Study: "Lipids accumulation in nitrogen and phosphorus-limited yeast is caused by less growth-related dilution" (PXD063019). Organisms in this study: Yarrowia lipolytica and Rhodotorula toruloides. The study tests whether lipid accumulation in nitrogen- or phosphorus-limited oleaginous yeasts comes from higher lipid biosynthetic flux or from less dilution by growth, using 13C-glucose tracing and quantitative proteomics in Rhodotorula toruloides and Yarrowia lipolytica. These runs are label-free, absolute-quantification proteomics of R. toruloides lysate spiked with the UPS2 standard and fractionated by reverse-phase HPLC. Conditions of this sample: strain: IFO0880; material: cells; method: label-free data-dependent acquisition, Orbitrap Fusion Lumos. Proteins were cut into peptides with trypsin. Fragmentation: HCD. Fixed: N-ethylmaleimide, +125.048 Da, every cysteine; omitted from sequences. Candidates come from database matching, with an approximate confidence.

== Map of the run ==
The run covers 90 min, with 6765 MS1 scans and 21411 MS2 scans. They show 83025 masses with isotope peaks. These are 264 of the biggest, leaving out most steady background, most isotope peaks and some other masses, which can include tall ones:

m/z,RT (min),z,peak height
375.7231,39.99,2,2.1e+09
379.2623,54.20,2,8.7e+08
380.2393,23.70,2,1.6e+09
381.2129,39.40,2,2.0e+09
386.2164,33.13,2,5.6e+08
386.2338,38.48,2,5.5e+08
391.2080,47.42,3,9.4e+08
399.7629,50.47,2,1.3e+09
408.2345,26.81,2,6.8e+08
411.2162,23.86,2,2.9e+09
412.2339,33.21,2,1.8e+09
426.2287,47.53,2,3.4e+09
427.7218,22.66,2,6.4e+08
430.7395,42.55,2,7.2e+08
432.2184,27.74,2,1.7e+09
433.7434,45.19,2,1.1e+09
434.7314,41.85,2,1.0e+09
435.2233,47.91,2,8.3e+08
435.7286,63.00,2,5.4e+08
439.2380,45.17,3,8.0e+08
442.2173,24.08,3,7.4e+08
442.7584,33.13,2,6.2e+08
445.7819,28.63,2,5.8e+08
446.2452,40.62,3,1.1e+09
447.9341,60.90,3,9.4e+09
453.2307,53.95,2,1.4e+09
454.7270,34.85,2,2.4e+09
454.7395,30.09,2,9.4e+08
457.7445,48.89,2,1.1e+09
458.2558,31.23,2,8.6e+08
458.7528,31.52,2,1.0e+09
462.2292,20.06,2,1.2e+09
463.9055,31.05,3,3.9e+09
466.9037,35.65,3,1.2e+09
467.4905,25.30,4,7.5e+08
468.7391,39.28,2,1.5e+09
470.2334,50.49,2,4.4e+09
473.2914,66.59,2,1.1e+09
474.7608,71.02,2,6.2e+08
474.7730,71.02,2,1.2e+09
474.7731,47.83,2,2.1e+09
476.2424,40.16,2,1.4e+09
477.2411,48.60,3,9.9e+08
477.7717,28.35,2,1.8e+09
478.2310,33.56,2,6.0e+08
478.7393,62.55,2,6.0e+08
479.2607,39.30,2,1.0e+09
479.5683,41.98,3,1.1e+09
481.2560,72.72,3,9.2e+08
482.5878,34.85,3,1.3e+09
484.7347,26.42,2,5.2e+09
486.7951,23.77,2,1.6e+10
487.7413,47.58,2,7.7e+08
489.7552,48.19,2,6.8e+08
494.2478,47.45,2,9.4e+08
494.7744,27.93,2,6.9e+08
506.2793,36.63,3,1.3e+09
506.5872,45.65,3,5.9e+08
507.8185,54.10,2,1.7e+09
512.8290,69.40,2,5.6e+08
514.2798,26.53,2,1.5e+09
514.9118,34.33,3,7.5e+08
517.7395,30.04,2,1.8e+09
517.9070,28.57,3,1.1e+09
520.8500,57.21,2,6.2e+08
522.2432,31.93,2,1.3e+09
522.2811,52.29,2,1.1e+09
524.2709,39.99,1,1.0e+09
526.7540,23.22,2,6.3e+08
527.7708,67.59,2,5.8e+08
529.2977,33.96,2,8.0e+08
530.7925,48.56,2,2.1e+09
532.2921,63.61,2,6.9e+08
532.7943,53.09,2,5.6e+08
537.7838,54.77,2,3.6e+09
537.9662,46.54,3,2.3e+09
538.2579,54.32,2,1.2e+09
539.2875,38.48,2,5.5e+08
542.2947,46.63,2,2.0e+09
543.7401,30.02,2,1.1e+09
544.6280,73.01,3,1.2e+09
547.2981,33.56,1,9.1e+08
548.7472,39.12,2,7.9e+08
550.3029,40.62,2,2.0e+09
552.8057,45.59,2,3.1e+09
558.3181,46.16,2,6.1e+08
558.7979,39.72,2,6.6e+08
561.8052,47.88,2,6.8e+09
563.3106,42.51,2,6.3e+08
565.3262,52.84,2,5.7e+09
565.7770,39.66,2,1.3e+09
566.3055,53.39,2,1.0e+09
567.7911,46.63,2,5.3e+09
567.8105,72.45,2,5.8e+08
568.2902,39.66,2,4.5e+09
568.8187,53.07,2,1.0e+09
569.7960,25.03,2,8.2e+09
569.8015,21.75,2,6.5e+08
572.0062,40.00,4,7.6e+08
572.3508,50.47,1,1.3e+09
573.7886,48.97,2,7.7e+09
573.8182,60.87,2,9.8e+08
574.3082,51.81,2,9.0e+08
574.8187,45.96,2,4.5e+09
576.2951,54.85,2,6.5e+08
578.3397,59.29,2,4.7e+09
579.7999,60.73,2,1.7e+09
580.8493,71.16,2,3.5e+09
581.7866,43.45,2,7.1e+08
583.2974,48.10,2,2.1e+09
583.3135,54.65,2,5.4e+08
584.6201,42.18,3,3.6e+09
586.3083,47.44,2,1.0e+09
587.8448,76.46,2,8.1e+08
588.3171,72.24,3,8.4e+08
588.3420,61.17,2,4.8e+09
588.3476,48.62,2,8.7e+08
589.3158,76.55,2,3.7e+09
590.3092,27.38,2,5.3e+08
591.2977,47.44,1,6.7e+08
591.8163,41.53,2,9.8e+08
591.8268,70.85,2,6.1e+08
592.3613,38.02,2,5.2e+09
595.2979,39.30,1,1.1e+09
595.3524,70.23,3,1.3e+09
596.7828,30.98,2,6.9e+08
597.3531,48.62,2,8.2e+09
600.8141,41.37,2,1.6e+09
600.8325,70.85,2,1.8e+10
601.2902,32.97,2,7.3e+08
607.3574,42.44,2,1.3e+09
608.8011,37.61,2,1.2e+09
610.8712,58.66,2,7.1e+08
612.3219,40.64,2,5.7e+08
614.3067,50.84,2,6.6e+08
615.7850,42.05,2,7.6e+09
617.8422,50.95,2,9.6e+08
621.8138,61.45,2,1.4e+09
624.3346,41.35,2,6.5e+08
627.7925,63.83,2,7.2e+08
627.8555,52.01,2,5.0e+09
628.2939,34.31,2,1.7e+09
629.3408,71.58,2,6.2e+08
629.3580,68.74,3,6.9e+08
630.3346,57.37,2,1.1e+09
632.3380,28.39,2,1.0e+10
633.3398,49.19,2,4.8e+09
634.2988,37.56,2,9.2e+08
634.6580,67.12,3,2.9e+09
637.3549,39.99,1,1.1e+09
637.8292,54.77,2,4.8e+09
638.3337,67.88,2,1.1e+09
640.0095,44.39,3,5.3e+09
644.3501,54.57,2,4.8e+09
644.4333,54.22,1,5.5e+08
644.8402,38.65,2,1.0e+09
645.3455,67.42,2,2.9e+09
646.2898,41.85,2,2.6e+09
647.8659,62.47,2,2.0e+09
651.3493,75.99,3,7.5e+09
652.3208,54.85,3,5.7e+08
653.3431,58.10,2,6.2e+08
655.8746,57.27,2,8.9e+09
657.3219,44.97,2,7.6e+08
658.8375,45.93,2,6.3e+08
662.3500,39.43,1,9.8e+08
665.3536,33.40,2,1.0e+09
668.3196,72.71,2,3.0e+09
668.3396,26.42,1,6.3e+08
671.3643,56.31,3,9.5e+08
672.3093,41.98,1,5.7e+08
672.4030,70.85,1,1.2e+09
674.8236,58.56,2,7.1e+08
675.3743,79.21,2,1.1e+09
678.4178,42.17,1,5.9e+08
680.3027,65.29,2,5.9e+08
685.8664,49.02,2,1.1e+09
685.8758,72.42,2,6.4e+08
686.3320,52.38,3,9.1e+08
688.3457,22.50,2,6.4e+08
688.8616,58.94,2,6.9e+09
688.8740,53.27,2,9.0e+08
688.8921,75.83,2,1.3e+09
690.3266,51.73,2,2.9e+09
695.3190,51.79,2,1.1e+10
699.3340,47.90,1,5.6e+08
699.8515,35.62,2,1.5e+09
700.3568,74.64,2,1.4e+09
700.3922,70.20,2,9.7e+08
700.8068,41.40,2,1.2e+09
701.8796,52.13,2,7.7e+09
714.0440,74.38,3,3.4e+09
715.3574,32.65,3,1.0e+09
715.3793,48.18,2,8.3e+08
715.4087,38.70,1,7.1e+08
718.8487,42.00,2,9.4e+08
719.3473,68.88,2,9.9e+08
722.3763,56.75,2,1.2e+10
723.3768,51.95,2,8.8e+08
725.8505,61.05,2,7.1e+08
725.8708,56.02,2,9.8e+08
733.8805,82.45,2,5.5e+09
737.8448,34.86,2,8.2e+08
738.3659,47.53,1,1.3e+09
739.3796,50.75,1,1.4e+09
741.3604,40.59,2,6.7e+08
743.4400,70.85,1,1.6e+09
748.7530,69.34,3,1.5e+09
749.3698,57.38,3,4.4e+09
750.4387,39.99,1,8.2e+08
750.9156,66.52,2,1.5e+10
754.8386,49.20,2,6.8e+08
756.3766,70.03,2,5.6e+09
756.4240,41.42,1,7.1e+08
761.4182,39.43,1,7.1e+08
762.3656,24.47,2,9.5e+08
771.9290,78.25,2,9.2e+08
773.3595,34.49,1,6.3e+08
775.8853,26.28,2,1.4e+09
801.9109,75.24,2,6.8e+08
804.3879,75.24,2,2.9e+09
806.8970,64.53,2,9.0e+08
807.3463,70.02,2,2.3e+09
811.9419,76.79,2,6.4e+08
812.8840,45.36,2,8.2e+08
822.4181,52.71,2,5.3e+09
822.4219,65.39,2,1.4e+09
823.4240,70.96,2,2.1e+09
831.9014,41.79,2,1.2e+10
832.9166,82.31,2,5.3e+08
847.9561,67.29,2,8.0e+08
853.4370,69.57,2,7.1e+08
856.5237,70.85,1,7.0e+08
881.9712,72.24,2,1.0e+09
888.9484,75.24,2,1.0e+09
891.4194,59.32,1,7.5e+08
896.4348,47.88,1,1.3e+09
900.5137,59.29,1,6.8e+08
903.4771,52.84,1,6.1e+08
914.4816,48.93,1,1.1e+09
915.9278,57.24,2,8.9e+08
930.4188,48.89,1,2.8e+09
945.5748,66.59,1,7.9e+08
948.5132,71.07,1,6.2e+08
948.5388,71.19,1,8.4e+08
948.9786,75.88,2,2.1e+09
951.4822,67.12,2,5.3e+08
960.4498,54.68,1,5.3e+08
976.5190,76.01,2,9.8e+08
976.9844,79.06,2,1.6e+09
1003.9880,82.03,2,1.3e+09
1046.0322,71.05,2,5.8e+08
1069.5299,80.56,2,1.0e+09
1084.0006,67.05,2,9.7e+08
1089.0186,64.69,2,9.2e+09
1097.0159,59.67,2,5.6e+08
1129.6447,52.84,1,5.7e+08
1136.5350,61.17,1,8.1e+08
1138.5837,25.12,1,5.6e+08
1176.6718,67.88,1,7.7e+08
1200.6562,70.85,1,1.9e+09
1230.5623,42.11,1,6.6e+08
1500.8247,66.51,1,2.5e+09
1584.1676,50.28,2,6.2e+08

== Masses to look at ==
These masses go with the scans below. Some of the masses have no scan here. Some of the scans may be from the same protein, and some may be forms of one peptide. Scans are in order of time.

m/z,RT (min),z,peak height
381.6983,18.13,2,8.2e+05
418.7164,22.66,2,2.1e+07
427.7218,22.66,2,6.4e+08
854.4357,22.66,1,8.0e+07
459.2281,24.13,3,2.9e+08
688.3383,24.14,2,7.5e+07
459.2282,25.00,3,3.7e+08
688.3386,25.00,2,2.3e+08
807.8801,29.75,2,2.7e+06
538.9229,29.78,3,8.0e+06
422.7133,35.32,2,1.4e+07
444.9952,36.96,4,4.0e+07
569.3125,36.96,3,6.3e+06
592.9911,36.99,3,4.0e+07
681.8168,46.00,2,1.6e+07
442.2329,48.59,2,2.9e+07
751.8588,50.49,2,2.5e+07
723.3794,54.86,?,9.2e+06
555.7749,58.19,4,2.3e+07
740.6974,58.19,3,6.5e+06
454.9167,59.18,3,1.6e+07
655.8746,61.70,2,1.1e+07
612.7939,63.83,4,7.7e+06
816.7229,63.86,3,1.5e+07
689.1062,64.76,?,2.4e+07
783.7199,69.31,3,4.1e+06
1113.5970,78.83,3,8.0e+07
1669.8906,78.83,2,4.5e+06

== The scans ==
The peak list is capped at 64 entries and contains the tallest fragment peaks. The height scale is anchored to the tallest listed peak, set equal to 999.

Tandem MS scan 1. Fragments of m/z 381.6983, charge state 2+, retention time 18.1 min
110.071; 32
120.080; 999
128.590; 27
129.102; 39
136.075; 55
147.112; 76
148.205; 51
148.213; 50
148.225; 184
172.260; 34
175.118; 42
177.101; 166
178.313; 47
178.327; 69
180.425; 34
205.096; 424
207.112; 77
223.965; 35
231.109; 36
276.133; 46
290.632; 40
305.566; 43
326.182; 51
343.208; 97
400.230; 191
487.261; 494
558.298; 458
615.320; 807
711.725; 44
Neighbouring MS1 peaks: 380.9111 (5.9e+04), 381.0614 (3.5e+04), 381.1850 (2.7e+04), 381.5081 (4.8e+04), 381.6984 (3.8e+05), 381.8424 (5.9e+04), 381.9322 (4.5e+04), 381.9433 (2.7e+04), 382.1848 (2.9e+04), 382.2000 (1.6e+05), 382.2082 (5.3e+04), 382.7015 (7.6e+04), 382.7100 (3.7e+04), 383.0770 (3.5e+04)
Peptide call: FGASGPAR 99%
From: Transketolase (AAT19DRAFT_15631, A0A2T0A7S1)
Peaks accounted for: 120.080 imm F; 175.118 y1; 177.101 a2; 205.096 b2; 276.133 b3; 326.182 y3-NH3; 343.208 y3; 400.230 y4; 487.261 y5; 558.298 y6; 615.320 y7

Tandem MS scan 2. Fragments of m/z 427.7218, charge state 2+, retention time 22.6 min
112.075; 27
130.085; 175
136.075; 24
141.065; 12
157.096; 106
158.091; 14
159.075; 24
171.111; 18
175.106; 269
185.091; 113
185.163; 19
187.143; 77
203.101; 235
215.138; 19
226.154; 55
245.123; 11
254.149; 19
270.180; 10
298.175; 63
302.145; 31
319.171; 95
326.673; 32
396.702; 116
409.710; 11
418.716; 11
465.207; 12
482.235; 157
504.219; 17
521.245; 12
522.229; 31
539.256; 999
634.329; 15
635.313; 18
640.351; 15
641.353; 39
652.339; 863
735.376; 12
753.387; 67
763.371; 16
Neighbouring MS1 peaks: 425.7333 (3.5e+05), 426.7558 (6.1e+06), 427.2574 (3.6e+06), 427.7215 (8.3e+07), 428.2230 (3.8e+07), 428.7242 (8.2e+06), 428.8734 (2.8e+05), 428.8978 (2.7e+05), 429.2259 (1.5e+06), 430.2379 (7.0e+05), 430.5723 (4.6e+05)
Peptide call: TTIGYGSR 99%
From: Transketolase (AAT19DRAFT_15631, A0A2T0A7S1)
Peaks accounted for: 136.075 imm Y; 158.091 y1-NH3; 171.111 internal-IG; 175.106 a2; 185.091 b2-H2O; 187.143 internal-TI-CO; 203.101 b2; 215.138 internal-TI; 245.123 y2-NH3; 298.175 b3-H2O; 302.145 y3-NH3; 319.171 y3; 326.673 y6++; 418.716 precursor-H2O++; 465.207 y4-NH3; 482.235 y4; 521.245 y5-H2O; 522.229 y5-NH3; 539.256 y5; 634.329 y6-H2O; 635.313 y6-NH3; 652.339 y6; 735.376 y7-H2O; 753.387 y7

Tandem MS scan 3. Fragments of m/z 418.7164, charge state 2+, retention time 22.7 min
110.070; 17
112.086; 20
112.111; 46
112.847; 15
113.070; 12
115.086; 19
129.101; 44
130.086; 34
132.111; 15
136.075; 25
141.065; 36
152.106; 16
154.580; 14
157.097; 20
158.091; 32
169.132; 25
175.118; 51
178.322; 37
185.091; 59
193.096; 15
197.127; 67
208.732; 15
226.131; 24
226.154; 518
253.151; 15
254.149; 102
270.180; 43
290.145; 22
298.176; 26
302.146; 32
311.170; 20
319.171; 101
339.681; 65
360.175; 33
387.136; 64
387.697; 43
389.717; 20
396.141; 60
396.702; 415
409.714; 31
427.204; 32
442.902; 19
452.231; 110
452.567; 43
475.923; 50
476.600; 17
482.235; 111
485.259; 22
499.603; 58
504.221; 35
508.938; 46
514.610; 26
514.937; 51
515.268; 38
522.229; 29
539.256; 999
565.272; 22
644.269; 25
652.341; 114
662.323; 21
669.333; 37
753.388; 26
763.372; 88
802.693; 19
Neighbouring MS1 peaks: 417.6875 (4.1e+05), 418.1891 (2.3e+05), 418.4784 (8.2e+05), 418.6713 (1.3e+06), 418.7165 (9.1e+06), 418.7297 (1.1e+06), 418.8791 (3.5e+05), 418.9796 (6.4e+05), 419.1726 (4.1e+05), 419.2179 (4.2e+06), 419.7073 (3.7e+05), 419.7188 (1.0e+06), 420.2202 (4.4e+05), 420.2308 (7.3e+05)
Compared with scan 2, this peptide measures about 18.01 Da lighter. The peaks in common include that scan's y3, y4, y5, y6 and y7. Shifted by that mass: scan 2's b2 to 185.091.
Peptide call: T[Dehydrated]TIGYGSR 85% / TT[Dehydrated]IGYGSR 5%
The doubt is over which residue is modified.
From: Transketolase (AAT19DRAFT_15631, A0A2T0A7S1)
Peaks accounted for under the best match: 112.086 imm R-NH3; 136.075 imm Y; 157.097 a2; 158.091 y1-NH3; 175.118 y1; 185.091 b2; 270.180 a3; 298.176 b3; 302.146 y3-NH3; 319.171 y3; 409.714 precursor-H2O++; 482.235 y4; 522.229 y5-NH3; 539.256 y5; 652.341 y6; 753.388 y7

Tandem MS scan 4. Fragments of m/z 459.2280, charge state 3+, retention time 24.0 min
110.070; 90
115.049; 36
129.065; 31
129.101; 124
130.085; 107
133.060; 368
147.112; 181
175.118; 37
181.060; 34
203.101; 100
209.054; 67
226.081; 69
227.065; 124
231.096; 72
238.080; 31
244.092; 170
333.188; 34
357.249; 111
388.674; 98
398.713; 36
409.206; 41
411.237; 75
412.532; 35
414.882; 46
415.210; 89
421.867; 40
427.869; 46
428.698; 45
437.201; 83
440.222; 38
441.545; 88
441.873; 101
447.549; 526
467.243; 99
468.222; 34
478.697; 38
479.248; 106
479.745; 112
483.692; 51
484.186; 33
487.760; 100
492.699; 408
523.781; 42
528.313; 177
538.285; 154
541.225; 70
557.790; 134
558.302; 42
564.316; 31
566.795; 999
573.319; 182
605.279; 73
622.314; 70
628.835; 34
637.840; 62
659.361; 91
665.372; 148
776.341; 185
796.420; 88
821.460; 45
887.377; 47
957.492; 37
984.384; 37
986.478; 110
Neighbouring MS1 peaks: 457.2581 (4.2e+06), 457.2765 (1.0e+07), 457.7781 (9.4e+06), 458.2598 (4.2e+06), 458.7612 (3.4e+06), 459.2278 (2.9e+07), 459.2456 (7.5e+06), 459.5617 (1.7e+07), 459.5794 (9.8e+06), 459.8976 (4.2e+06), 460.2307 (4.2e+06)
Peptide call: DQGTH[Oxidation]GVHGNPLK 90%
From: Transketolase (AAT19DRAFT_15631, A0A2T0A7S1)
Peaks accounted for: 110.070 imm H; 129.101 y1-H2O; 130.085 y1-NH3; 147.112 y1; 226.081 b2-H2O; 227.065 b2-NH3; 244.092 b2; 333.188 y6++; 357.249 y3; 411.237 y8++; 479.248 y9-NH3++; 479.745 y9-NH3++ 13C; 487.760 y9++; 528.313 y5; 538.285 y10++; 557.790 y11-H2O++; 566.795 y11++; 622.314 y12-NH3++; 665.372 y6; 821.460 y8; 887.377 b9-H2O; 957.492 y9-NH3

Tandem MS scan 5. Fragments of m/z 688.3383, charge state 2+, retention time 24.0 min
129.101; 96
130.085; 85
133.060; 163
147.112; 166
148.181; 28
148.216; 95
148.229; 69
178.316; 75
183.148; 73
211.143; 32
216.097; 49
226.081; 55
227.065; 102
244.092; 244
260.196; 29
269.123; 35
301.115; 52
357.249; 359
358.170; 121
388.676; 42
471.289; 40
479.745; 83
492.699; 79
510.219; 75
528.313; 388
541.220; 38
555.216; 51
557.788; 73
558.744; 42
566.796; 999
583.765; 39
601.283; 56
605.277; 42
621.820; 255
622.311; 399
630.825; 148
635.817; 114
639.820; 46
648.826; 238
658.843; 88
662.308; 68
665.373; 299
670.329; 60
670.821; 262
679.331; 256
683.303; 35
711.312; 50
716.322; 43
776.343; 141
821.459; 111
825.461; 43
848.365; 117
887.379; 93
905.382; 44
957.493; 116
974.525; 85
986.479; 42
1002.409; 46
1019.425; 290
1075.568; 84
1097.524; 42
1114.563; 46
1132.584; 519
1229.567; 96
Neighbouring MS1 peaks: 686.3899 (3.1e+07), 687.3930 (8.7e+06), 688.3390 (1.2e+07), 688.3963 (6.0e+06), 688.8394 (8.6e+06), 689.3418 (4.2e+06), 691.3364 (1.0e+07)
The same neutral mass as scan 4, in a different charge state and at about the same time. The peaks in common include scan 4's b2, y1, y3, y5, y6, y8 and y11++.
Peptide call: DQGTH[Oxidation]GVHGNPLK 90%
From: Transketolase (AAT19DRAFT_15631, A0A2T0A7S1)
Peaks accounted for: 129.101 y1-H2O; 130.085 y1-NH3; 147.112 y1; 183.148 internal-PL-CO; 211.143 internal-PL; 216.097 a2; 226.081 b2-H2O; 227.065 b2-NH3; 244.092 b2; 260.196 y2; 269.123 internal-GNP; 301.115 b3; 357.249 y3; 471.289 y4; 510.219 b10++; 528.313 y5; 555.216 b5; 557.788 y11-H2O++; 558.744 b11++; 566.796 y11++; 621.820 y12-H2O++; 622.311 y12-NH3++; 630.825 y12++; 665.373 y6; 679.331 precursor-H2O++; 711.312 b7; 821.459 y8; 848.365 b8; 887.379 b9-H2O; 905.382 b9; 957.493 y9-NH3; 974.525 y9; 1002.409 b10-NH3; 1019.425 b10; 1075.568 y10; 1114.563 y11-H2O; 1132.584 y11; 1229.567 b12

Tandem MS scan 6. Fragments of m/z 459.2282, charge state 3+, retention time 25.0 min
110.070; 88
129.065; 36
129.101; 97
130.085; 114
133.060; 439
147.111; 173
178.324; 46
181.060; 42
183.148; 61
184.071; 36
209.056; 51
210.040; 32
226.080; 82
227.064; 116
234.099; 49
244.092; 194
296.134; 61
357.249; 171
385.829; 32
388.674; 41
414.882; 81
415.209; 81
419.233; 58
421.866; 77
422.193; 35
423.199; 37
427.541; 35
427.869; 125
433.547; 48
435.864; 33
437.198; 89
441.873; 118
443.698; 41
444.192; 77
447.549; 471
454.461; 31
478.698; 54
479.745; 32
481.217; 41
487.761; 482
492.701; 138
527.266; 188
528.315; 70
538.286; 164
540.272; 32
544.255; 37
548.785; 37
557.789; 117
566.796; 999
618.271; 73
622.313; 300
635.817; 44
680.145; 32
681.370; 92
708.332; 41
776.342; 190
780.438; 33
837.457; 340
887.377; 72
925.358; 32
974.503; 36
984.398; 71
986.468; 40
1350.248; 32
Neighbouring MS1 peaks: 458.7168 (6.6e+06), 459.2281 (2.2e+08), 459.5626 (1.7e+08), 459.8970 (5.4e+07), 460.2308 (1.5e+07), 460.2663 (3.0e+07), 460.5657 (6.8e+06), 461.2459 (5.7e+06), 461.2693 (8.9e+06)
The same precursor as scan 4. A modification may sit on another residue here, which would move the fragments between the two sites. Recurring here: that scan's b2, y1, y3, y5, y9++, y10++ and y11++.
Peptide call: DQGTHGVH[Oxidation]GNPLK 90%
From: Transketolase (AAT19DRAFT_15631, A0A2T0A7S1)
Peaks accounted for: 110.070 imm H; 129.101 y1-H2O; 130.085 y1-NH3; 147.111 y1; 226.080 b2-H2O; 227.064 b2-NH3; 244.092 b2; 296.134 internal-GTH; 357.249 y3; 419.233 y8++; 444.192 b9-H2O++; 487.761 y9++; 528.315 y5; 538.286 y10++; 557.789 y11-H2O++; 566.796 y11++; 622.313 y12-NH3++; 681.370 y6; 780.438 y7; 837.457 y8; 887.377 b9-H2O

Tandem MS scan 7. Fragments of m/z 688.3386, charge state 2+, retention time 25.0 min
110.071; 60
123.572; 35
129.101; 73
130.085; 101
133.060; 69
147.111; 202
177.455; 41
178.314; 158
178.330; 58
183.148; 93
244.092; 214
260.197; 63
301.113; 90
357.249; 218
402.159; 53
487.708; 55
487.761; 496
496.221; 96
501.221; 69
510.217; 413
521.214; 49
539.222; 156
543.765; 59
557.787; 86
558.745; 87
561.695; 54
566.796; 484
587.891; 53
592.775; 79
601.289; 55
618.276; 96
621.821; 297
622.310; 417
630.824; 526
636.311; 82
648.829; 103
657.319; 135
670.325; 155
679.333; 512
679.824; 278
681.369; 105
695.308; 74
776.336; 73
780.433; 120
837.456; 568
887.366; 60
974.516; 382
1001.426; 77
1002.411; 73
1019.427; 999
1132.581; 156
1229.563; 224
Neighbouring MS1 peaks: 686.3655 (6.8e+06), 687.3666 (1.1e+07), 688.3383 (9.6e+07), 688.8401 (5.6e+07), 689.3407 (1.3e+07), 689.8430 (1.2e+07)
Same neutral mass as scan 6, in a different charge state and at about the same time. Shared peaks include that scan's b2, y1, y3, y6, y7, y8, y9++ and y11++.
Peptide call: DQGTHGVH[Oxidation]GNPLK 70%
From: Transketolase (AAT19DRAFT_15631, A0A2T0A7S1), if the peptide is right
Peaks accounted for: 110.071 imm H; 129.101 y1-H2O; 130.085 y1-NH3; 147.111 y1; 244.092 b2; 260.197 y2; 301.113 b3; 357.249 y3; 402.159 b4; 487.761 y9++; 510.217 b10++; 521.214 b5-H2O; 539.222 b5; 557.787 y11-H2O++; 558.745 b11++; 566.796 y11++; 621.821 y12-H2O++; 622.310 y12-NH3++; 630.824 y12++; 679.333 precursor-H2O++; 679.824 precursor-NH3++; 681.369 y6; 695.308 b7; 780.433 y7; 837.456 y8; 887.366 b9-H2O; 974.516 y9; 1001.426 b10-H2O; 1019.427 b10; 1132.581 y11; 1229.563 b12

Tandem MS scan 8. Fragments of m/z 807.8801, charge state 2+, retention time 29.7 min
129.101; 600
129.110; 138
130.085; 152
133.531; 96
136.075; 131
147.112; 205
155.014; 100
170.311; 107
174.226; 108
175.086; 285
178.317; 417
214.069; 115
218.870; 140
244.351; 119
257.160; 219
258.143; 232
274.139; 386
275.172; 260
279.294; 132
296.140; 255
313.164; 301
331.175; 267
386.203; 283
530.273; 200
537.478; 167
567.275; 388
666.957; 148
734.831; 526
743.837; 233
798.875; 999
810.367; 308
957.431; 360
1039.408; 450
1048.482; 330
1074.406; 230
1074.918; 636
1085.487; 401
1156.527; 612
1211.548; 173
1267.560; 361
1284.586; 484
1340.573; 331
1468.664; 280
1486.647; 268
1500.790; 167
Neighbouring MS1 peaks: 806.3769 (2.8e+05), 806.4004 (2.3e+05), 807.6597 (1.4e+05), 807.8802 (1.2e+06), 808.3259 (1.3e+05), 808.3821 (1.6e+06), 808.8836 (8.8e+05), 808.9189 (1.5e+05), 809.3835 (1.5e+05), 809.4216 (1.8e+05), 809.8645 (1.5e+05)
Peptide call: KWQSQFNEYEQK 99%
From: a variant or close relative of Transketolase (AAT19DRAFT_15631, A0A2T0A7S1)
Peaks accounted for: 129.101 y1-H2O; 130.085 y1-NH3; 136.075 imm Y; 147.112 y1; 257.160 y2-H2O; 258.143 y2-NH3; 275.172 y2; 386.203 y3-H2O; 530.273 b4; 567.275 y4; 734.831 b11++; 743.837 y11++; 798.875 precursor-H2O++; 810.367 y6; 957.431 y7; 1048.482 b8; 1085.487 y8; 1211.548 b9; 1340.573 b10; 1468.664 b11; 1486.647 y11

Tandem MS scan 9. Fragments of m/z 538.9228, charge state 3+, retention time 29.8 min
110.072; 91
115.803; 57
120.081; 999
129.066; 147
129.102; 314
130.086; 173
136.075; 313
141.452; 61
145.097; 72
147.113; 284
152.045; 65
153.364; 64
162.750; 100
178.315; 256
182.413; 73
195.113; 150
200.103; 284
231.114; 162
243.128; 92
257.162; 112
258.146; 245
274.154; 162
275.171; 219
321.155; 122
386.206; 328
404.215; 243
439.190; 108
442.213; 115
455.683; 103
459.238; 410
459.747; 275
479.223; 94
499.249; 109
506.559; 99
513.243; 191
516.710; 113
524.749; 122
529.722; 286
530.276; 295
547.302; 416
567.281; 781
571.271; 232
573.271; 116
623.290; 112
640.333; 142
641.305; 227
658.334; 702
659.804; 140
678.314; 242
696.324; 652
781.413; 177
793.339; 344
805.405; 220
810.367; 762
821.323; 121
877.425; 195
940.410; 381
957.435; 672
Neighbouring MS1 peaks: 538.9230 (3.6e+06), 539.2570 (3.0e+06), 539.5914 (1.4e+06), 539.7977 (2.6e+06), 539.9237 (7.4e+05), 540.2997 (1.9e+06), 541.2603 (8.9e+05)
The same neutral mass as scan 8, in a different charge state and at about the same time. The peaks in common include that scan's b4, y1, y2, y4, y6 and y7.
Peptide call: KWQSQFNEYEQK 99%
From: a variant or close relative of Transketolase (AAT19DRAFT_15631, A0A2T0A7S1)
Peaks accounted for: 120.081 imm F; 129.102 y1-H2O; 130.086 y1-NH3; 136.075 imm Y; 147.113 y1; 257.162 y2-H2O; 258.146 y2-NH3; 275.171 y2; 321.155 b5-NH3++; 386.206 y3-H2O; 404.215 y3; 479.223 y7++; 524.749 b8++; 530.276 b4; 567.281 y4; 641.305 b5-NH3; 658.334 b5; 678.314 y5-H2O; 696.324 y5; 793.339 y6-NH3; 805.405 b6; 810.367 y6; 940.410 y7-NH3; 957.435 y7

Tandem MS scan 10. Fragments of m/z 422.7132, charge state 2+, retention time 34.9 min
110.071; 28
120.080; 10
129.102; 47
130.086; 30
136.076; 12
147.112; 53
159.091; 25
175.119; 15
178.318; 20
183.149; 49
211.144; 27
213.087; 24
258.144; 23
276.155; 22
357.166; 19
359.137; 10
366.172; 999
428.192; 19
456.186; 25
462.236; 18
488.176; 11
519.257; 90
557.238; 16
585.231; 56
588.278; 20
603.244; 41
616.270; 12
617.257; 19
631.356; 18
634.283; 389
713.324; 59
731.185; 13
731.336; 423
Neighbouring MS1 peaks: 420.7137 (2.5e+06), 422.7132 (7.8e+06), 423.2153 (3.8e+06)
Peptide call: LPDGWEK 99%
From: Transketolase (AAT19DRAFT_15631, A0A2T0A7S1)
Peaks accounted for: 129.102 y1-H2O; 130.086 y1-NH3; 147.112 y1; 159.091 imm W; 183.149 a2; 211.144 b2; 213.087 internal-PD; 258.144 y2-H2O; 276.155 y2; 357.166 y6-H2O++; 359.137 internal-DGW; 366.172 y6++; 456.186 internal-PDGW; 462.236 y3; 488.176 internal-DGWE; 519.257 y4; 585.231 internal-PDGWE; 616.270 y5-H2O; 617.257 y5-NH3; 634.283 y5; 713.324 y6-H2O; 731.336 y6

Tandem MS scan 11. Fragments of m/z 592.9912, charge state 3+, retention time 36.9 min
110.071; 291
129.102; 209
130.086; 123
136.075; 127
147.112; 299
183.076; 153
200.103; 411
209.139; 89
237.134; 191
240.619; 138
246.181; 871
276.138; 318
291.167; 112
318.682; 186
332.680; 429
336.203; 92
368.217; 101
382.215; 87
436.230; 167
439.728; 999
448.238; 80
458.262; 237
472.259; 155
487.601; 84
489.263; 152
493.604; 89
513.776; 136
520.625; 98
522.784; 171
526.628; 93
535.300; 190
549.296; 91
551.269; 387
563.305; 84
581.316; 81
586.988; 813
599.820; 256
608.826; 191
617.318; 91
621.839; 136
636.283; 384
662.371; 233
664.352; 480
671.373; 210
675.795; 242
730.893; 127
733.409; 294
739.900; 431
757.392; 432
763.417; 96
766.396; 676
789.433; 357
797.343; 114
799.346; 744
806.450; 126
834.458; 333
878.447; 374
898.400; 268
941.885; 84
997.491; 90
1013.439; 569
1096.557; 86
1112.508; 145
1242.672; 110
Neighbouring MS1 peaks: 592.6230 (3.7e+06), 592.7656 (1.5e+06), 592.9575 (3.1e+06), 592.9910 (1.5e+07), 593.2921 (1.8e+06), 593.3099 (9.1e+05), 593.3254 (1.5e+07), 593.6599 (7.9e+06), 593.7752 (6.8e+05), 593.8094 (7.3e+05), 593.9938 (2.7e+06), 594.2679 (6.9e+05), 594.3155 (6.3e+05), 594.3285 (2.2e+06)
Peptide call: AQVHVLTGHTATISDVK 99%
From: Pre-mRNA-splicing factor PRP46 (FGENESH: predicted gene_1.361, A0A0K3C7P3)
Peaks accounted for: 110.071 imm H; 129.102 y1-H2O; 130.086 y1-NH3; 147.112 y1; 183.076 b2-NH3; 200.103 b2; 209.139 internal-VH-CO; 237.134 internal-VH; 246.181 y2; 336.203 internal-VHV; 436.230 b4; 448.238 y4; 472.259 b9++; 493.604 y14+++; 513.776 b10-H2O++; 522.784 b10++; 526.628 y15+++; 535.300 b5; 549.296 b11-H2O++; 586.988 precursor-H2O+++; 599.820 b12-H2O++; 608.826 b12++; 621.839 y12++; 662.371 y6; 671.373 y13++; 730.893 y14-H2O++; 733.409 y7; 739.900 y14++; 757.392 b15-H2O++; 766.396 b15++; 789.433 y15++; 806.450 b8; 834.458 y8; 1242.672 y12
Apparently also in the isolation window: REHGALVDVYTEDGSK (3+), giving 291.167 y3; 551.269 b5; 636.283 y6; 664.352 b6; 763.417 b7; 799.346 y7; 878.447 b8; 1013.439 y9; 1112.508 y10

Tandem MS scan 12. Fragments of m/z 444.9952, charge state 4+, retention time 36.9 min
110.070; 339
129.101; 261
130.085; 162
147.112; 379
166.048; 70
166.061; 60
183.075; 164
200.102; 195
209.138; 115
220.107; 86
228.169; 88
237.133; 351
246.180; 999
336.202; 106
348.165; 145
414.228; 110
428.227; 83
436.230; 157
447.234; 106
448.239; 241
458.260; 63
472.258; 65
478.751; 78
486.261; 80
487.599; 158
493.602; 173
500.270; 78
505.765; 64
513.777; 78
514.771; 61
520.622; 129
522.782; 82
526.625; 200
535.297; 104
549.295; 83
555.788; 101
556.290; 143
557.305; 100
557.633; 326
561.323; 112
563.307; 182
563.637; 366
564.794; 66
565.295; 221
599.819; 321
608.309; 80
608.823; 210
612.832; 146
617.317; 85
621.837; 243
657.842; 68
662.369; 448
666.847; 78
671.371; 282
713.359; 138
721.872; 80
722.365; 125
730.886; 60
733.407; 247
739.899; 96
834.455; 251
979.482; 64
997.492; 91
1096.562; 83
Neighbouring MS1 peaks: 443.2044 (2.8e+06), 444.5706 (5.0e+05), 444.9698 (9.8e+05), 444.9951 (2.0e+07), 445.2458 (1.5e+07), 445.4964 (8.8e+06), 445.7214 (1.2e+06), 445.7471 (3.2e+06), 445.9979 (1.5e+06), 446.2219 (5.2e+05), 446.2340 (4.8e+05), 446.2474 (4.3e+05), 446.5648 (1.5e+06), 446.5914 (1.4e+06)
Same neutral mass as scan 11, at another charge and at about the same time. Shared peaks include scan 11's y6, y7, y8, y12++, y13++, y14++, y14+++ and y15+++.
Peptide call: AQVHVLTGHTATISDVK 99%
From: Pre-mRNA-splicing factor PRP46 (FGENESH: predicted gene_1.361, A0A0K3C7P3)
Peaks accounted for: 110.070 imm H; 129.101 y1-H2O; 130.085 y1-NH3; 147.112 y1; 183.075 b2-NH3; 200.102 b2; 209.138 internal-VH-CO; 228.169 y2-H2O; 237.133 internal-VH; 246.180 y2; 336.202 internal-VHV; 436.230 b4; 448.239 y4; 472.258 b9++; 486.261 y9++; 493.602 y14+++; 505.765 y10-H2O++; 513.777 b10-H2O++; 514.771 y10++; 522.782 b10++; 526.625 y15+++; 535.297 b5; 549.295 b11-H2O++; 556.290 y11-H2O++; 561.323 y5; 565.295 y11++; 599.819 b12-H2O++; 608.823 b12++; 612.832 y12-H2O++; 621.837 y12++; 662.369 y6; 671.371 y13++; 733.407 y7; 739.899 y14++; 834.455 y8

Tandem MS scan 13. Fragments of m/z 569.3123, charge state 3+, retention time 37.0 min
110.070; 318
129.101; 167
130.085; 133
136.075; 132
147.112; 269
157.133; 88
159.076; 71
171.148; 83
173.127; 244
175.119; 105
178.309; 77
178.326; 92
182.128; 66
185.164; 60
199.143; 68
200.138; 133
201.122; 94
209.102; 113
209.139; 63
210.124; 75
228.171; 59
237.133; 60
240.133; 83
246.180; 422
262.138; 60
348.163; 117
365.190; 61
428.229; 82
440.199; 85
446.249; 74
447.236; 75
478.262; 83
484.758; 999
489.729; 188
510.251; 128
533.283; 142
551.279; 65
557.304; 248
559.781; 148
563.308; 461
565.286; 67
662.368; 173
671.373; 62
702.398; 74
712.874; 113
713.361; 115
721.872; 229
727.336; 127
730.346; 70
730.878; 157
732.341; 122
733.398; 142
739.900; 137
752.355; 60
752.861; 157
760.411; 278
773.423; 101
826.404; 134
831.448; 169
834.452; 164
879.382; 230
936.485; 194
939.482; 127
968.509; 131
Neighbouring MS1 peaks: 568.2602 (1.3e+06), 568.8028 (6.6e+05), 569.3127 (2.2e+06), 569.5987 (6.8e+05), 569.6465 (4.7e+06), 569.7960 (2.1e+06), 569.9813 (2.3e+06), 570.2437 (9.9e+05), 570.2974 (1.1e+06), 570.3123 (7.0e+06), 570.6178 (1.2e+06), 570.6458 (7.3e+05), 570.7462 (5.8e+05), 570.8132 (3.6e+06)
Relative to scan 12, the neutral mass is about 71.04 Da lighter. The two peak together, so the shorter may have broken off the longer in the ion source. Shared peaks include that scan's y1, y2, y6, y7, y8, y11++, y13++ and y14++. Shifted by that mass: scan 12's b4 to 365.190 (b3 here).
Peptide call: QVHVLTGHTATISDVK 99%
From: Pre-mRNA-splicing factor PRP46 (FGENESH: predicted gene_1.361, A0A0K3C7P3)
Peaks accounted for: 110.070 imm H; 129.101 y1-H2O; 130.085 y1-NH3; 147.112 y1; 200.138 a2; 210.124 b2-H2O; 228.171 y2-H2O; 246.180 y2; 348.163 b3-NH3; 365.190 b3; 428.229 b8-NH3++; 446.249 b4-H2O; 447.236 b4-NH3; 478.262 b9-H2O++; 563.308 precursor-H2O+++; 565.286 y11++; 662.368 y6; 671.373 y13++; 721.872 b14-H2O++; 730.878 b14++; 733.398 y7; 739.900 y14++; 834.452 y8

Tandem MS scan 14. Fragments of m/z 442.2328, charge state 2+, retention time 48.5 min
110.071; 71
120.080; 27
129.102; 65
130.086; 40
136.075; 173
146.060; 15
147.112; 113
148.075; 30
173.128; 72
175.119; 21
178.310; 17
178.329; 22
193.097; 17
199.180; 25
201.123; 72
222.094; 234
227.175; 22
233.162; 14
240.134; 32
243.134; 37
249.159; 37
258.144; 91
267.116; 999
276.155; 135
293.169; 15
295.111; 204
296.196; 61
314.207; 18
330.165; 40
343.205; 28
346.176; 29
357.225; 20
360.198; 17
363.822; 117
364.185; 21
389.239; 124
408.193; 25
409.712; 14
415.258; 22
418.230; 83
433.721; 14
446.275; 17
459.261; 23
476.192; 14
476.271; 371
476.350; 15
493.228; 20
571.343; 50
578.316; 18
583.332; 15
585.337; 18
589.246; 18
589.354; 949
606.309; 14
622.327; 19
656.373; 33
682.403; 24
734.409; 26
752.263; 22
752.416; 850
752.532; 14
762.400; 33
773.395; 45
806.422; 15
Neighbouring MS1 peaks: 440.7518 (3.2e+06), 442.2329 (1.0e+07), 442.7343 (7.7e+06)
Peptide call: MYLSLEK 99%
From: Splicing factor Cactin (FGENESH: predicted gene_2.413, A0A0K3C928)
Peaks accounted for: 129.102 y1-H2O; 130.086 y1-NH3; 136.075 imm Y; 147.112 y1; 173.128 internal-LS-CO; 201.123 internal-LS; 243.134 internal-LE; 258.144 y2-H2O; 267.116 a2; 276.155 y2; 295.111 b2; 296.196 internal-LSL-H2O; 314.207 internal-LSL; 330.165 internal-SLE; 346.176 internal-YLS-H2O; 364.185 internal-YLS; 389.239 y3; 408.193 b3; 433.721 precursor-NH3++; 476.271 y4; 571.343 y5-H2O; 589.354 y5; 734.409 y6-H2O; 752.416 y6

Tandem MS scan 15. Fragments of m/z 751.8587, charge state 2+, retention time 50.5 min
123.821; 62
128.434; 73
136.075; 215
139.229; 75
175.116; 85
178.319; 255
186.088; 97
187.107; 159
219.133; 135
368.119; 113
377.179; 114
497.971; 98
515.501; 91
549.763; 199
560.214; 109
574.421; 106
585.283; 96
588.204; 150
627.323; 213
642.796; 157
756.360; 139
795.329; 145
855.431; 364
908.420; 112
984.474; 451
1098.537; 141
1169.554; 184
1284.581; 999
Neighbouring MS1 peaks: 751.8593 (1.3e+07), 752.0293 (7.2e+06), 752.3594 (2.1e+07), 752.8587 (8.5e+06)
Peptide call: GGYVLHEVENADVT 99%
From: Transketolase (AAT19DRAFT_15631, A0A2T0A7S1)
Peaks accounted for: 136.075 imm Y; 186.088 internal-NA; 219.133 y2; 377.179 b4; 549.763 b10++; 585.283 b11++; 627.323 b6; 642.796 b12++; 756.360 b7; 855.431 b8; 984.474 b9; 1169.554 b11; 1284.581 b12

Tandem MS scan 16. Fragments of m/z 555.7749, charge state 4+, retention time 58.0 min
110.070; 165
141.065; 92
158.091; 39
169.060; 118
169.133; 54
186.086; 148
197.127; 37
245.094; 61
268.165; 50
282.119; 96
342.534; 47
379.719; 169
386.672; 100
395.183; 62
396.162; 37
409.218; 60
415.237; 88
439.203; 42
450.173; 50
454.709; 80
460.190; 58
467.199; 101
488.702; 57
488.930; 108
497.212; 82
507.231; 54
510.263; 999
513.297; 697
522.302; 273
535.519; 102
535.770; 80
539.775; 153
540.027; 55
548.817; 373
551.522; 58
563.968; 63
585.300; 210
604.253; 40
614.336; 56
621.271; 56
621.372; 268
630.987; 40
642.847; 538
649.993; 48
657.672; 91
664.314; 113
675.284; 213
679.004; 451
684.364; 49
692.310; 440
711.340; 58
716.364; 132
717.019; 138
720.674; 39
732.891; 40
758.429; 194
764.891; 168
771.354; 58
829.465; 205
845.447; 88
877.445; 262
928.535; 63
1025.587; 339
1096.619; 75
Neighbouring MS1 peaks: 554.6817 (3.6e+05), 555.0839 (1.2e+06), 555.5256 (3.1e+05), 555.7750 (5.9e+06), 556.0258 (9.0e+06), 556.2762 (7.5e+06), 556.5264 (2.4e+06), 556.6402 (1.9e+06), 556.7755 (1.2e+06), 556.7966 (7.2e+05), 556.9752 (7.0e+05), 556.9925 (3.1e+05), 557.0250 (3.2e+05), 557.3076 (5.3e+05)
Peptide call: ANSGHPGAPM[Oxidation]GMAPVAHVLFSR 99%
From: Transketolase (AAT19DRAFT_15631, A0A2T0A7S1)
Peaks accounted for: 110.070 imm H; 158.091 a2; 169.060 b2-NH3; 169.133 internal-PV-CO; 186.086 b2; 197.127 internal-PV; 245.094 internal-PM[Oxidation]; 268.165 internal-APV; 282.119 internal-SGH; 342.534 y9+++; 379.719 y6++; 386.672 b9-NH3++; 395.183 b9++; 396.162 internal-NSGH; 409.218 y3; 415.237 y7++; 439.203 a5; 450.173 b5-NH3; 460.190 b10-NH3++; 467.199 b5; 488.702 b11-NH3++; 497.212 b11++; 510.263 y14+++; 513.297 y9++; 522.302 y4; 539.775 precursor-CH4SO++++; 540.027 precursor-CH4SO++++ 13C; 548.817 y10++; 551.522 precursor-NH3++++; 585.300 y17+++; 614.336 y11++; 621.271 b7; 621.372 y5; 630.987 y18+++; 642.847 y12++; 649.993 y19+++; 664.314 a8; 675.284 b8-NH3; 679.004 y20+++; 684.364 y13-CH4SO++; 692.310 b8; 716.364 y13++; 717.019 y21+++; 732.891 y14-CH4SO++; 758.429 y6; 764.891 y14++; 771.354 b9-H2O; 829.465 y7; 845.447 y17-CH4SO++; 877.445 y17++; 928.535 y8; 1025.587 y9; 1096.619 y10

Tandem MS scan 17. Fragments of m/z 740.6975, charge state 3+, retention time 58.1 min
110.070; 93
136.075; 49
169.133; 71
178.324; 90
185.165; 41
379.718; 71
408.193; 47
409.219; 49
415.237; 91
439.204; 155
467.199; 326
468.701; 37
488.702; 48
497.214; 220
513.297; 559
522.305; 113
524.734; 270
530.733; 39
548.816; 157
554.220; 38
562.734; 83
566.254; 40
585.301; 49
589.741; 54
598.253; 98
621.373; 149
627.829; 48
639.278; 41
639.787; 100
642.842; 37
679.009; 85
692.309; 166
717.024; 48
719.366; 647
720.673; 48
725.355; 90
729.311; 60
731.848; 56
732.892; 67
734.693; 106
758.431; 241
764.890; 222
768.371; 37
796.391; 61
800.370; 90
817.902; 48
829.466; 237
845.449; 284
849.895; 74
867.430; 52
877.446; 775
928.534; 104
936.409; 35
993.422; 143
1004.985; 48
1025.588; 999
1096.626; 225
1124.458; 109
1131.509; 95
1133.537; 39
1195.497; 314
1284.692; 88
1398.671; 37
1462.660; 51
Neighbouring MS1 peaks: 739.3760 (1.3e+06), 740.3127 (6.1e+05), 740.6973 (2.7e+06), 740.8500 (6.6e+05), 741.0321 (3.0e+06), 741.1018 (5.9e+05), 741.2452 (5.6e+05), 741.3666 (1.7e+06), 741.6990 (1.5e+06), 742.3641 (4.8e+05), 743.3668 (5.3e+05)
Same neutral mass as scan 16, at another charge and at about the same time. Shared peaks include that scan's y9, y9++, y10, y10++, y12++, y14++, y17++ and y20+++.
Peptide call: ANSGHPGAPM[Oxidation]GMAPVAHVLFSR 99%
From: Transketolase (AAT19DRAFT_15631, A0A2T0A7S1)
Peaks accounted for: 110.070 imm H; 379.718 y6++; 409.219 y3; 415.237 y7++; 439.204 a5; 467.199 b5; 468.701 b10++; 488.702 b11-NH3++; 497.214 b11++; 513.297 y9++; 522.305 y4; 548.816 y10++; 554.220 b12-NH3++; 562.734 b12++; 589.741 b13-NH3++; 598.253 b13++; 621.373 y5; 642.842 y12++; 679.009 y20+++; 692.309 b8; 719.366 precursor-CH4SO+++; 732.892 y14-CH4SO++; 734.693 precursor-H2O+++; 758.431 y6; 764.890 y14++; 829.466 y7; 845.449 y17-CH4SO++; 849.895 b18++; 877.446 y17++; 928.534 y8; 993.422 b11; 1025.588 y9; 1096.626 y10; 1124.458 b12; 1195.497 b13; 1284.692 y12; 1462.660 b16

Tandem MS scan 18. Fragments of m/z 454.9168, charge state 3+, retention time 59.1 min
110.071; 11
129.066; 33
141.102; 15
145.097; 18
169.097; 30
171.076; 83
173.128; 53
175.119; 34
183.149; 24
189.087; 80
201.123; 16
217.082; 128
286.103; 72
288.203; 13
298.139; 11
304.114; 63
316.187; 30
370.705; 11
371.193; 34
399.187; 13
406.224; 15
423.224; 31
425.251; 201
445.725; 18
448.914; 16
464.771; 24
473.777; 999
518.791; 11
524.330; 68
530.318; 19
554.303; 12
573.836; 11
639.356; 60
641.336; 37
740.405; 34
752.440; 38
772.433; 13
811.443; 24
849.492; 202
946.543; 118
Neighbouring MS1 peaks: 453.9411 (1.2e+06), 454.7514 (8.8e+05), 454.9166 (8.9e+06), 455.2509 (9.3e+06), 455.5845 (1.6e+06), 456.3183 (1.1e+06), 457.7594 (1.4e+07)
Peptide call: TDSLPPIDHLVR 99%
From: Pre-mRNA-splicing factor PRP46 (FGENESH: predicted gene_1.361, A0A0K3C7P3)
Peaks accounted for: 110.071 imm H; 173.128 internal-SL-CO; 175.119 y1; 189.087 a2; 201.123 internal-SL; 217.082 b2; 286.103 b3-H2O; 304.114 b3; 399.187 b4-H2O; 423.224 internal-PPID; 425.251 y7++; 448.914 precursor-H2O+++; 464.771 y8-H2O++; 473.777 y8++; 524.330 y4; 530.318 y9++; 573.836 y10++; 639.356 y5; 752.440 y6; 849.492 y7; 946.543 y8

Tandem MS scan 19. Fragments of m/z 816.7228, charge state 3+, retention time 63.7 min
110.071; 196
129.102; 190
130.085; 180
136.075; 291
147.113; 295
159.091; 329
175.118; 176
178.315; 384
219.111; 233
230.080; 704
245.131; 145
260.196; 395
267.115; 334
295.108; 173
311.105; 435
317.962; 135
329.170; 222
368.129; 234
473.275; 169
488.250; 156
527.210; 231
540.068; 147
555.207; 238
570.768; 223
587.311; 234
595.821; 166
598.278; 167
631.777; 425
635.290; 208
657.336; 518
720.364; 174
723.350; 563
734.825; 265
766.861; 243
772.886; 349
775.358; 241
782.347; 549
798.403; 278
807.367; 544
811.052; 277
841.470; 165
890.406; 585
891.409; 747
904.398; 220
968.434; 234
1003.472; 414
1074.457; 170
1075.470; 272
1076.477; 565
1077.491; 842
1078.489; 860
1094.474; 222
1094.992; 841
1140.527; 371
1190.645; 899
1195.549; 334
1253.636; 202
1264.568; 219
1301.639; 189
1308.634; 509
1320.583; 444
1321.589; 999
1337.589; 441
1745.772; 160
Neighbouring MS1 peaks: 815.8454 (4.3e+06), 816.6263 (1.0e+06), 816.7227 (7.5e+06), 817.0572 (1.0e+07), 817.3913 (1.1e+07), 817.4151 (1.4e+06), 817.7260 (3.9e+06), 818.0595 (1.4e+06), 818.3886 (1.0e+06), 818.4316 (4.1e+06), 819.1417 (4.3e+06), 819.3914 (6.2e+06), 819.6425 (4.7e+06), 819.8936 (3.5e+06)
Peptide call: RFEAYDWQVLHVENGNDDLK 99%
From: Transketolase (AAT19DRAFT_15631, A0A2T0A7S1)
Peaks accounted for: 110.071 imm H; 129.102 y1-H2O; 130.085 y1-NH3; 136.075 imm Y; 147.113 y1; 159.091 imm W; 260.196 y2; 570.768 y10++; 598.278 b9++; 723.350 b11++; 772.886 b12++; 775.358 y7; 782.347 b6; 811.052 precursor-NH3+++; 904.398 y8; 968.434 b7; 1003.472 y9; 1094.992 b18++; 1140.527 y10; 1195.549 b9; 1308.634 b10
Apparently also in the isolation window: YM[Oxidation]GWWGDMGGPTQK (2+), giving 311.105 b2; 368.129 b3; 473.275 y4; 587.311 y6; 890.406 y9; 1076.477 y10

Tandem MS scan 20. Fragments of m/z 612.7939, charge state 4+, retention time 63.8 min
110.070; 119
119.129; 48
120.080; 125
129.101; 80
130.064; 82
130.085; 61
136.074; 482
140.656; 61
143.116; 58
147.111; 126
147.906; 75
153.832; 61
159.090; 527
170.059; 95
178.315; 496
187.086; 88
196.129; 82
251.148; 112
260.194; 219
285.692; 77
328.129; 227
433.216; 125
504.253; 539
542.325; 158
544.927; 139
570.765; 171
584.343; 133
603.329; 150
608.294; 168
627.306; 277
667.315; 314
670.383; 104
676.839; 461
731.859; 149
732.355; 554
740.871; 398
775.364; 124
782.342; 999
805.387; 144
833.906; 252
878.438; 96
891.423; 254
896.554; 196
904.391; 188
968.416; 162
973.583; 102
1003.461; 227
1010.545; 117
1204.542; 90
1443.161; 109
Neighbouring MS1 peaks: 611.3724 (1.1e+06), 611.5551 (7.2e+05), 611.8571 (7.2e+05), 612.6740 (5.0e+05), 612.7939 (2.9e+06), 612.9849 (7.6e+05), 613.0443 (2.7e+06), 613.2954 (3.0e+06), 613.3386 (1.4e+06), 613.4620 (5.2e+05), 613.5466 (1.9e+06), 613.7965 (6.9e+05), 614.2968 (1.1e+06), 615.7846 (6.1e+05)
Same neutral mass as scan 19, in a different charge state and at about the same time. Recurring here: scan 19's b6, b7, y1, y2, y8, y9 and y10++.
Peptide call: RFEAYDWQVLHVENGNDDLK 99%
From: Transketolase (AAT19DRAFT_15631, A0A2T0A7S1)
Peaks accounted for: 110.070 imm H; 120.080 imm F; 129.101 y1-H2O; 130.085 y1-NH3; 136.074 imm Y; 147.111 y1; 159.090 imm W; 251.148 internal-LH; 260.194 y2; 433.216 b3; 504.253 b4; 570.765 y10++; 608.294 precursor-H2O++++; 627.306 y11++; 667.315 b5; 676.839 y12++; 731.859 y13-H2O++; 732.355 y13-NH3++; 740.871 y13++; 782.342 b6; 833.906 y14++; 891.423 y15++; 904.391 y8; 968.416 b7; 1003.461 y9

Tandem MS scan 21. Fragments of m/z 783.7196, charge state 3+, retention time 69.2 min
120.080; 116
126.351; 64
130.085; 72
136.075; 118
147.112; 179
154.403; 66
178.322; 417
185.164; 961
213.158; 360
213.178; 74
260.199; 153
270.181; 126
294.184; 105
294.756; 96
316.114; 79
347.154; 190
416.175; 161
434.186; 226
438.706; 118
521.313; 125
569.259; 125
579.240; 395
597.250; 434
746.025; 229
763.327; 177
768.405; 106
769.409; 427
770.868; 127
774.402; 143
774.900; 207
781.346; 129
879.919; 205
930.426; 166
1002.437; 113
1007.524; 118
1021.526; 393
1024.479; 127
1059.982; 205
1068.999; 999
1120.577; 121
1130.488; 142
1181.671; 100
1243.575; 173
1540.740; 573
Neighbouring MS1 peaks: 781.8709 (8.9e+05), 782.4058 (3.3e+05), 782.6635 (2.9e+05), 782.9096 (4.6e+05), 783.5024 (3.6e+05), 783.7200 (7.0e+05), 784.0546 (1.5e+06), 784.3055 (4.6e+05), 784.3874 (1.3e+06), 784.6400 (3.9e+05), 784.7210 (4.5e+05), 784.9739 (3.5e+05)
Peptide call: no reliable match

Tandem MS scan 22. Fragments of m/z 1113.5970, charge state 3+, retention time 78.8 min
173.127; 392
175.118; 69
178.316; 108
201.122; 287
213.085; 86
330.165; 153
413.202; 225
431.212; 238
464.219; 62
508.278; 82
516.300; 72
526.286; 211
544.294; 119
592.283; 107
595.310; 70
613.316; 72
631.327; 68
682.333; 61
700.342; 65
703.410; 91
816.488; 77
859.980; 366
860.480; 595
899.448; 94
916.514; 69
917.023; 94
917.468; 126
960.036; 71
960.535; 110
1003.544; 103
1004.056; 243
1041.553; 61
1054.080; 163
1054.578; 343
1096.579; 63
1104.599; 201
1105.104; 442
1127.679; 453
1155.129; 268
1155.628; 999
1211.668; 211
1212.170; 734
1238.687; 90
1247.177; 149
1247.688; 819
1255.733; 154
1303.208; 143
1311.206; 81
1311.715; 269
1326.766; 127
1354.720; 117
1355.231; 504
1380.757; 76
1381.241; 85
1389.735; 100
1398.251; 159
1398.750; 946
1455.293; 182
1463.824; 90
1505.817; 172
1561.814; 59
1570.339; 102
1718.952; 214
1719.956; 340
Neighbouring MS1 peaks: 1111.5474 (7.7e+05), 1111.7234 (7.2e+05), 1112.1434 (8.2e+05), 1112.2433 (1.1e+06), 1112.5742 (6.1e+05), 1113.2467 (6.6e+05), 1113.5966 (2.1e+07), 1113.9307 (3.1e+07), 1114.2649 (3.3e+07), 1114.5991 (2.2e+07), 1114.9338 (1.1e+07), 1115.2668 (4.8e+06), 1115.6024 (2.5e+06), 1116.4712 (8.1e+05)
Peptide call: TVETLSSQALTTTSSLPASHAQPTLLSQSLIR 99%
From: Pre-mRNA-splicing factor PRP46 (FGENESH: predicted gene_1.361, A0A0K3C7P3)
Peaks accounted for: 173.127 a2; 175.118 y1; 201.122 b2; 330.165 b3; 413.202 b4-H2O; 431.212 b4; 516.300 a5; 526.286 b5-H2O; 544.294 b5; 592.283 internal-PASHAQ; 613.316 b6-H2O; 631.327 b6; 700.342 b7-H2O; 703.410 y6; 816.488 y7; 859.980 y16++; 860.480 y16++ 13C; 899.448 b9-H2O; 916.514 y17++; 917.023 y17++ 13C; 917.468 b9; 960.036 y18++; 960.535 y18++ 13C; 1003.544 y19++; 1054.080 y20++; 1054.578 y20++ 13C; 1104.599 y21++; 1105.104 y21++ 13C; 1127.679 y10; 1155.129 y22++; 1211.668 y23++; 1238.687 y11-NH3; 1247.177 y24++; 1255.733 y11; 1311.206 y25++; 1326.766 y12; 1354.720 y26++; 1389.735 y27-NH3++; 1398.251 y27++; 1463.824 y13; 1718.952 y16; 1719.956 y16 13C

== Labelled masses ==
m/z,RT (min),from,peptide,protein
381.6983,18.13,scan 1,FGASGPAR,Transketolase (A0A2T0A7S1)
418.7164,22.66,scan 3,T[Dehydrated]TIGYGSR (site uncertain),Transketolase (A0A2T0A7S1)
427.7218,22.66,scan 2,TTIGYGSR,Transketolase (A0A2T0A7S1)
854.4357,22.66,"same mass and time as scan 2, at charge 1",TTIGYGSR,Transketolase (A0A2T0A7S1)
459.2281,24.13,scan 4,DQGTH[Oxidation]GVHGNPLK,Transketolase (A0A2T0A7S1)
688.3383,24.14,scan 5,DQGTH[Oxidation]GVHGNPLK,Transketolase (A0A2T0A7S1)
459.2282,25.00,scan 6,DQGTHGVH[Oxidation]GNPLK,Transketolase (A0A2T0A7S1)
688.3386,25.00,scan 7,DQGTHGVH[Oxidation]GNPLK (uncertain),"Transketolase (A0A2T0A7S1), if the peptide is right"
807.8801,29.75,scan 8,KWQSQFNEYEQK,a variant or close relative of Transketolase (A0A2T0A7S1)
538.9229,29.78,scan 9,KWQSQFNEYEQK,a variant or close relative of Transketolase (A0A2T0A7S1)
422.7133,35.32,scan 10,LPDGWEK,Transketolase (A0A2T0A7S1)
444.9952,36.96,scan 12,AQVHVLTGHTATISDVK,Pre-mRNA-splicing factor PRP46 (A0A0K3C7P3)
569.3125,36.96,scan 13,QVHVLTGHTATISDVK,Pre-mRNA-splicing factor PRP46 (A0A0K3C7P3)
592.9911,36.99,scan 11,AQVHVLTGHTATISDVK,Pre-mRNA-splicing factor PRP46 (A0A0K3C7P3)
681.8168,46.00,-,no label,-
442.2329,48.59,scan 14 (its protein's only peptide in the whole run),MYLSLEK,Splicing factor Cactin (A0A0K3C928) (rests on one peptide)
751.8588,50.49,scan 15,GGYVLHEVENADVT,Transketolase (A0A2T0A7S1)
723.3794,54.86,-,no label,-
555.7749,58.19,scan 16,ANSGHPGAPM[Oxidation]GMAPVAHVLFSR,Transketolase (A0A2T0A7S1)
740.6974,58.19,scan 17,ANSGHPGAPM[Oxidation]GMAPVAHVLFSR,Transketolase (A0A2T0A7S1)
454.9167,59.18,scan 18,TDSLPPIDHLVR,Pre-mRNA-splicing factor PRP46 (A0A0K3C7P3)
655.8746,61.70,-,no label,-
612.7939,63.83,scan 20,RFEAYDWQVLHVENGNDDLK,Transketolase (A0A2T0A7S1)
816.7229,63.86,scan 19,RFEAYDWQVLHVENGNDDLK,Transketolase (A0A2T0A7S1)
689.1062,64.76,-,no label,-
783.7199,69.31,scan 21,no label,-
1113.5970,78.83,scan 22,TVETLSSQALTTTSSLPASHAQPTLLSQSLIR,Pre-mRNA-splicing factor PRP46 (A0A0K3C7P3)
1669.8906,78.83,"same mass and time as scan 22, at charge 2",TVETLSSQALTTTSSLPASHAQPTLLSQSLIR,Pre-mRNA-splicing factor PRP46 (A0A0K3C7P3)

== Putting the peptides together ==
- Scans 1, 2, 3, 4, 5, 6, 8, 9, 10, 15, 16, 17, 19 and 20: 8 peptides of Transketolase (AAT19DRAFT_15631, A0A2T0A7S1) or of its close relatives. Scan 7 may belong here too.
- Scans 11, 12, 13, 18 and 22: 4 peptides of Pre-mRNA-splicing factor PRP46 (FGENESH: predicted gene_1.361, A0A0K3C7P3). These scans cover residues 2-13, 98-129 and 256-272 of its 430 residues.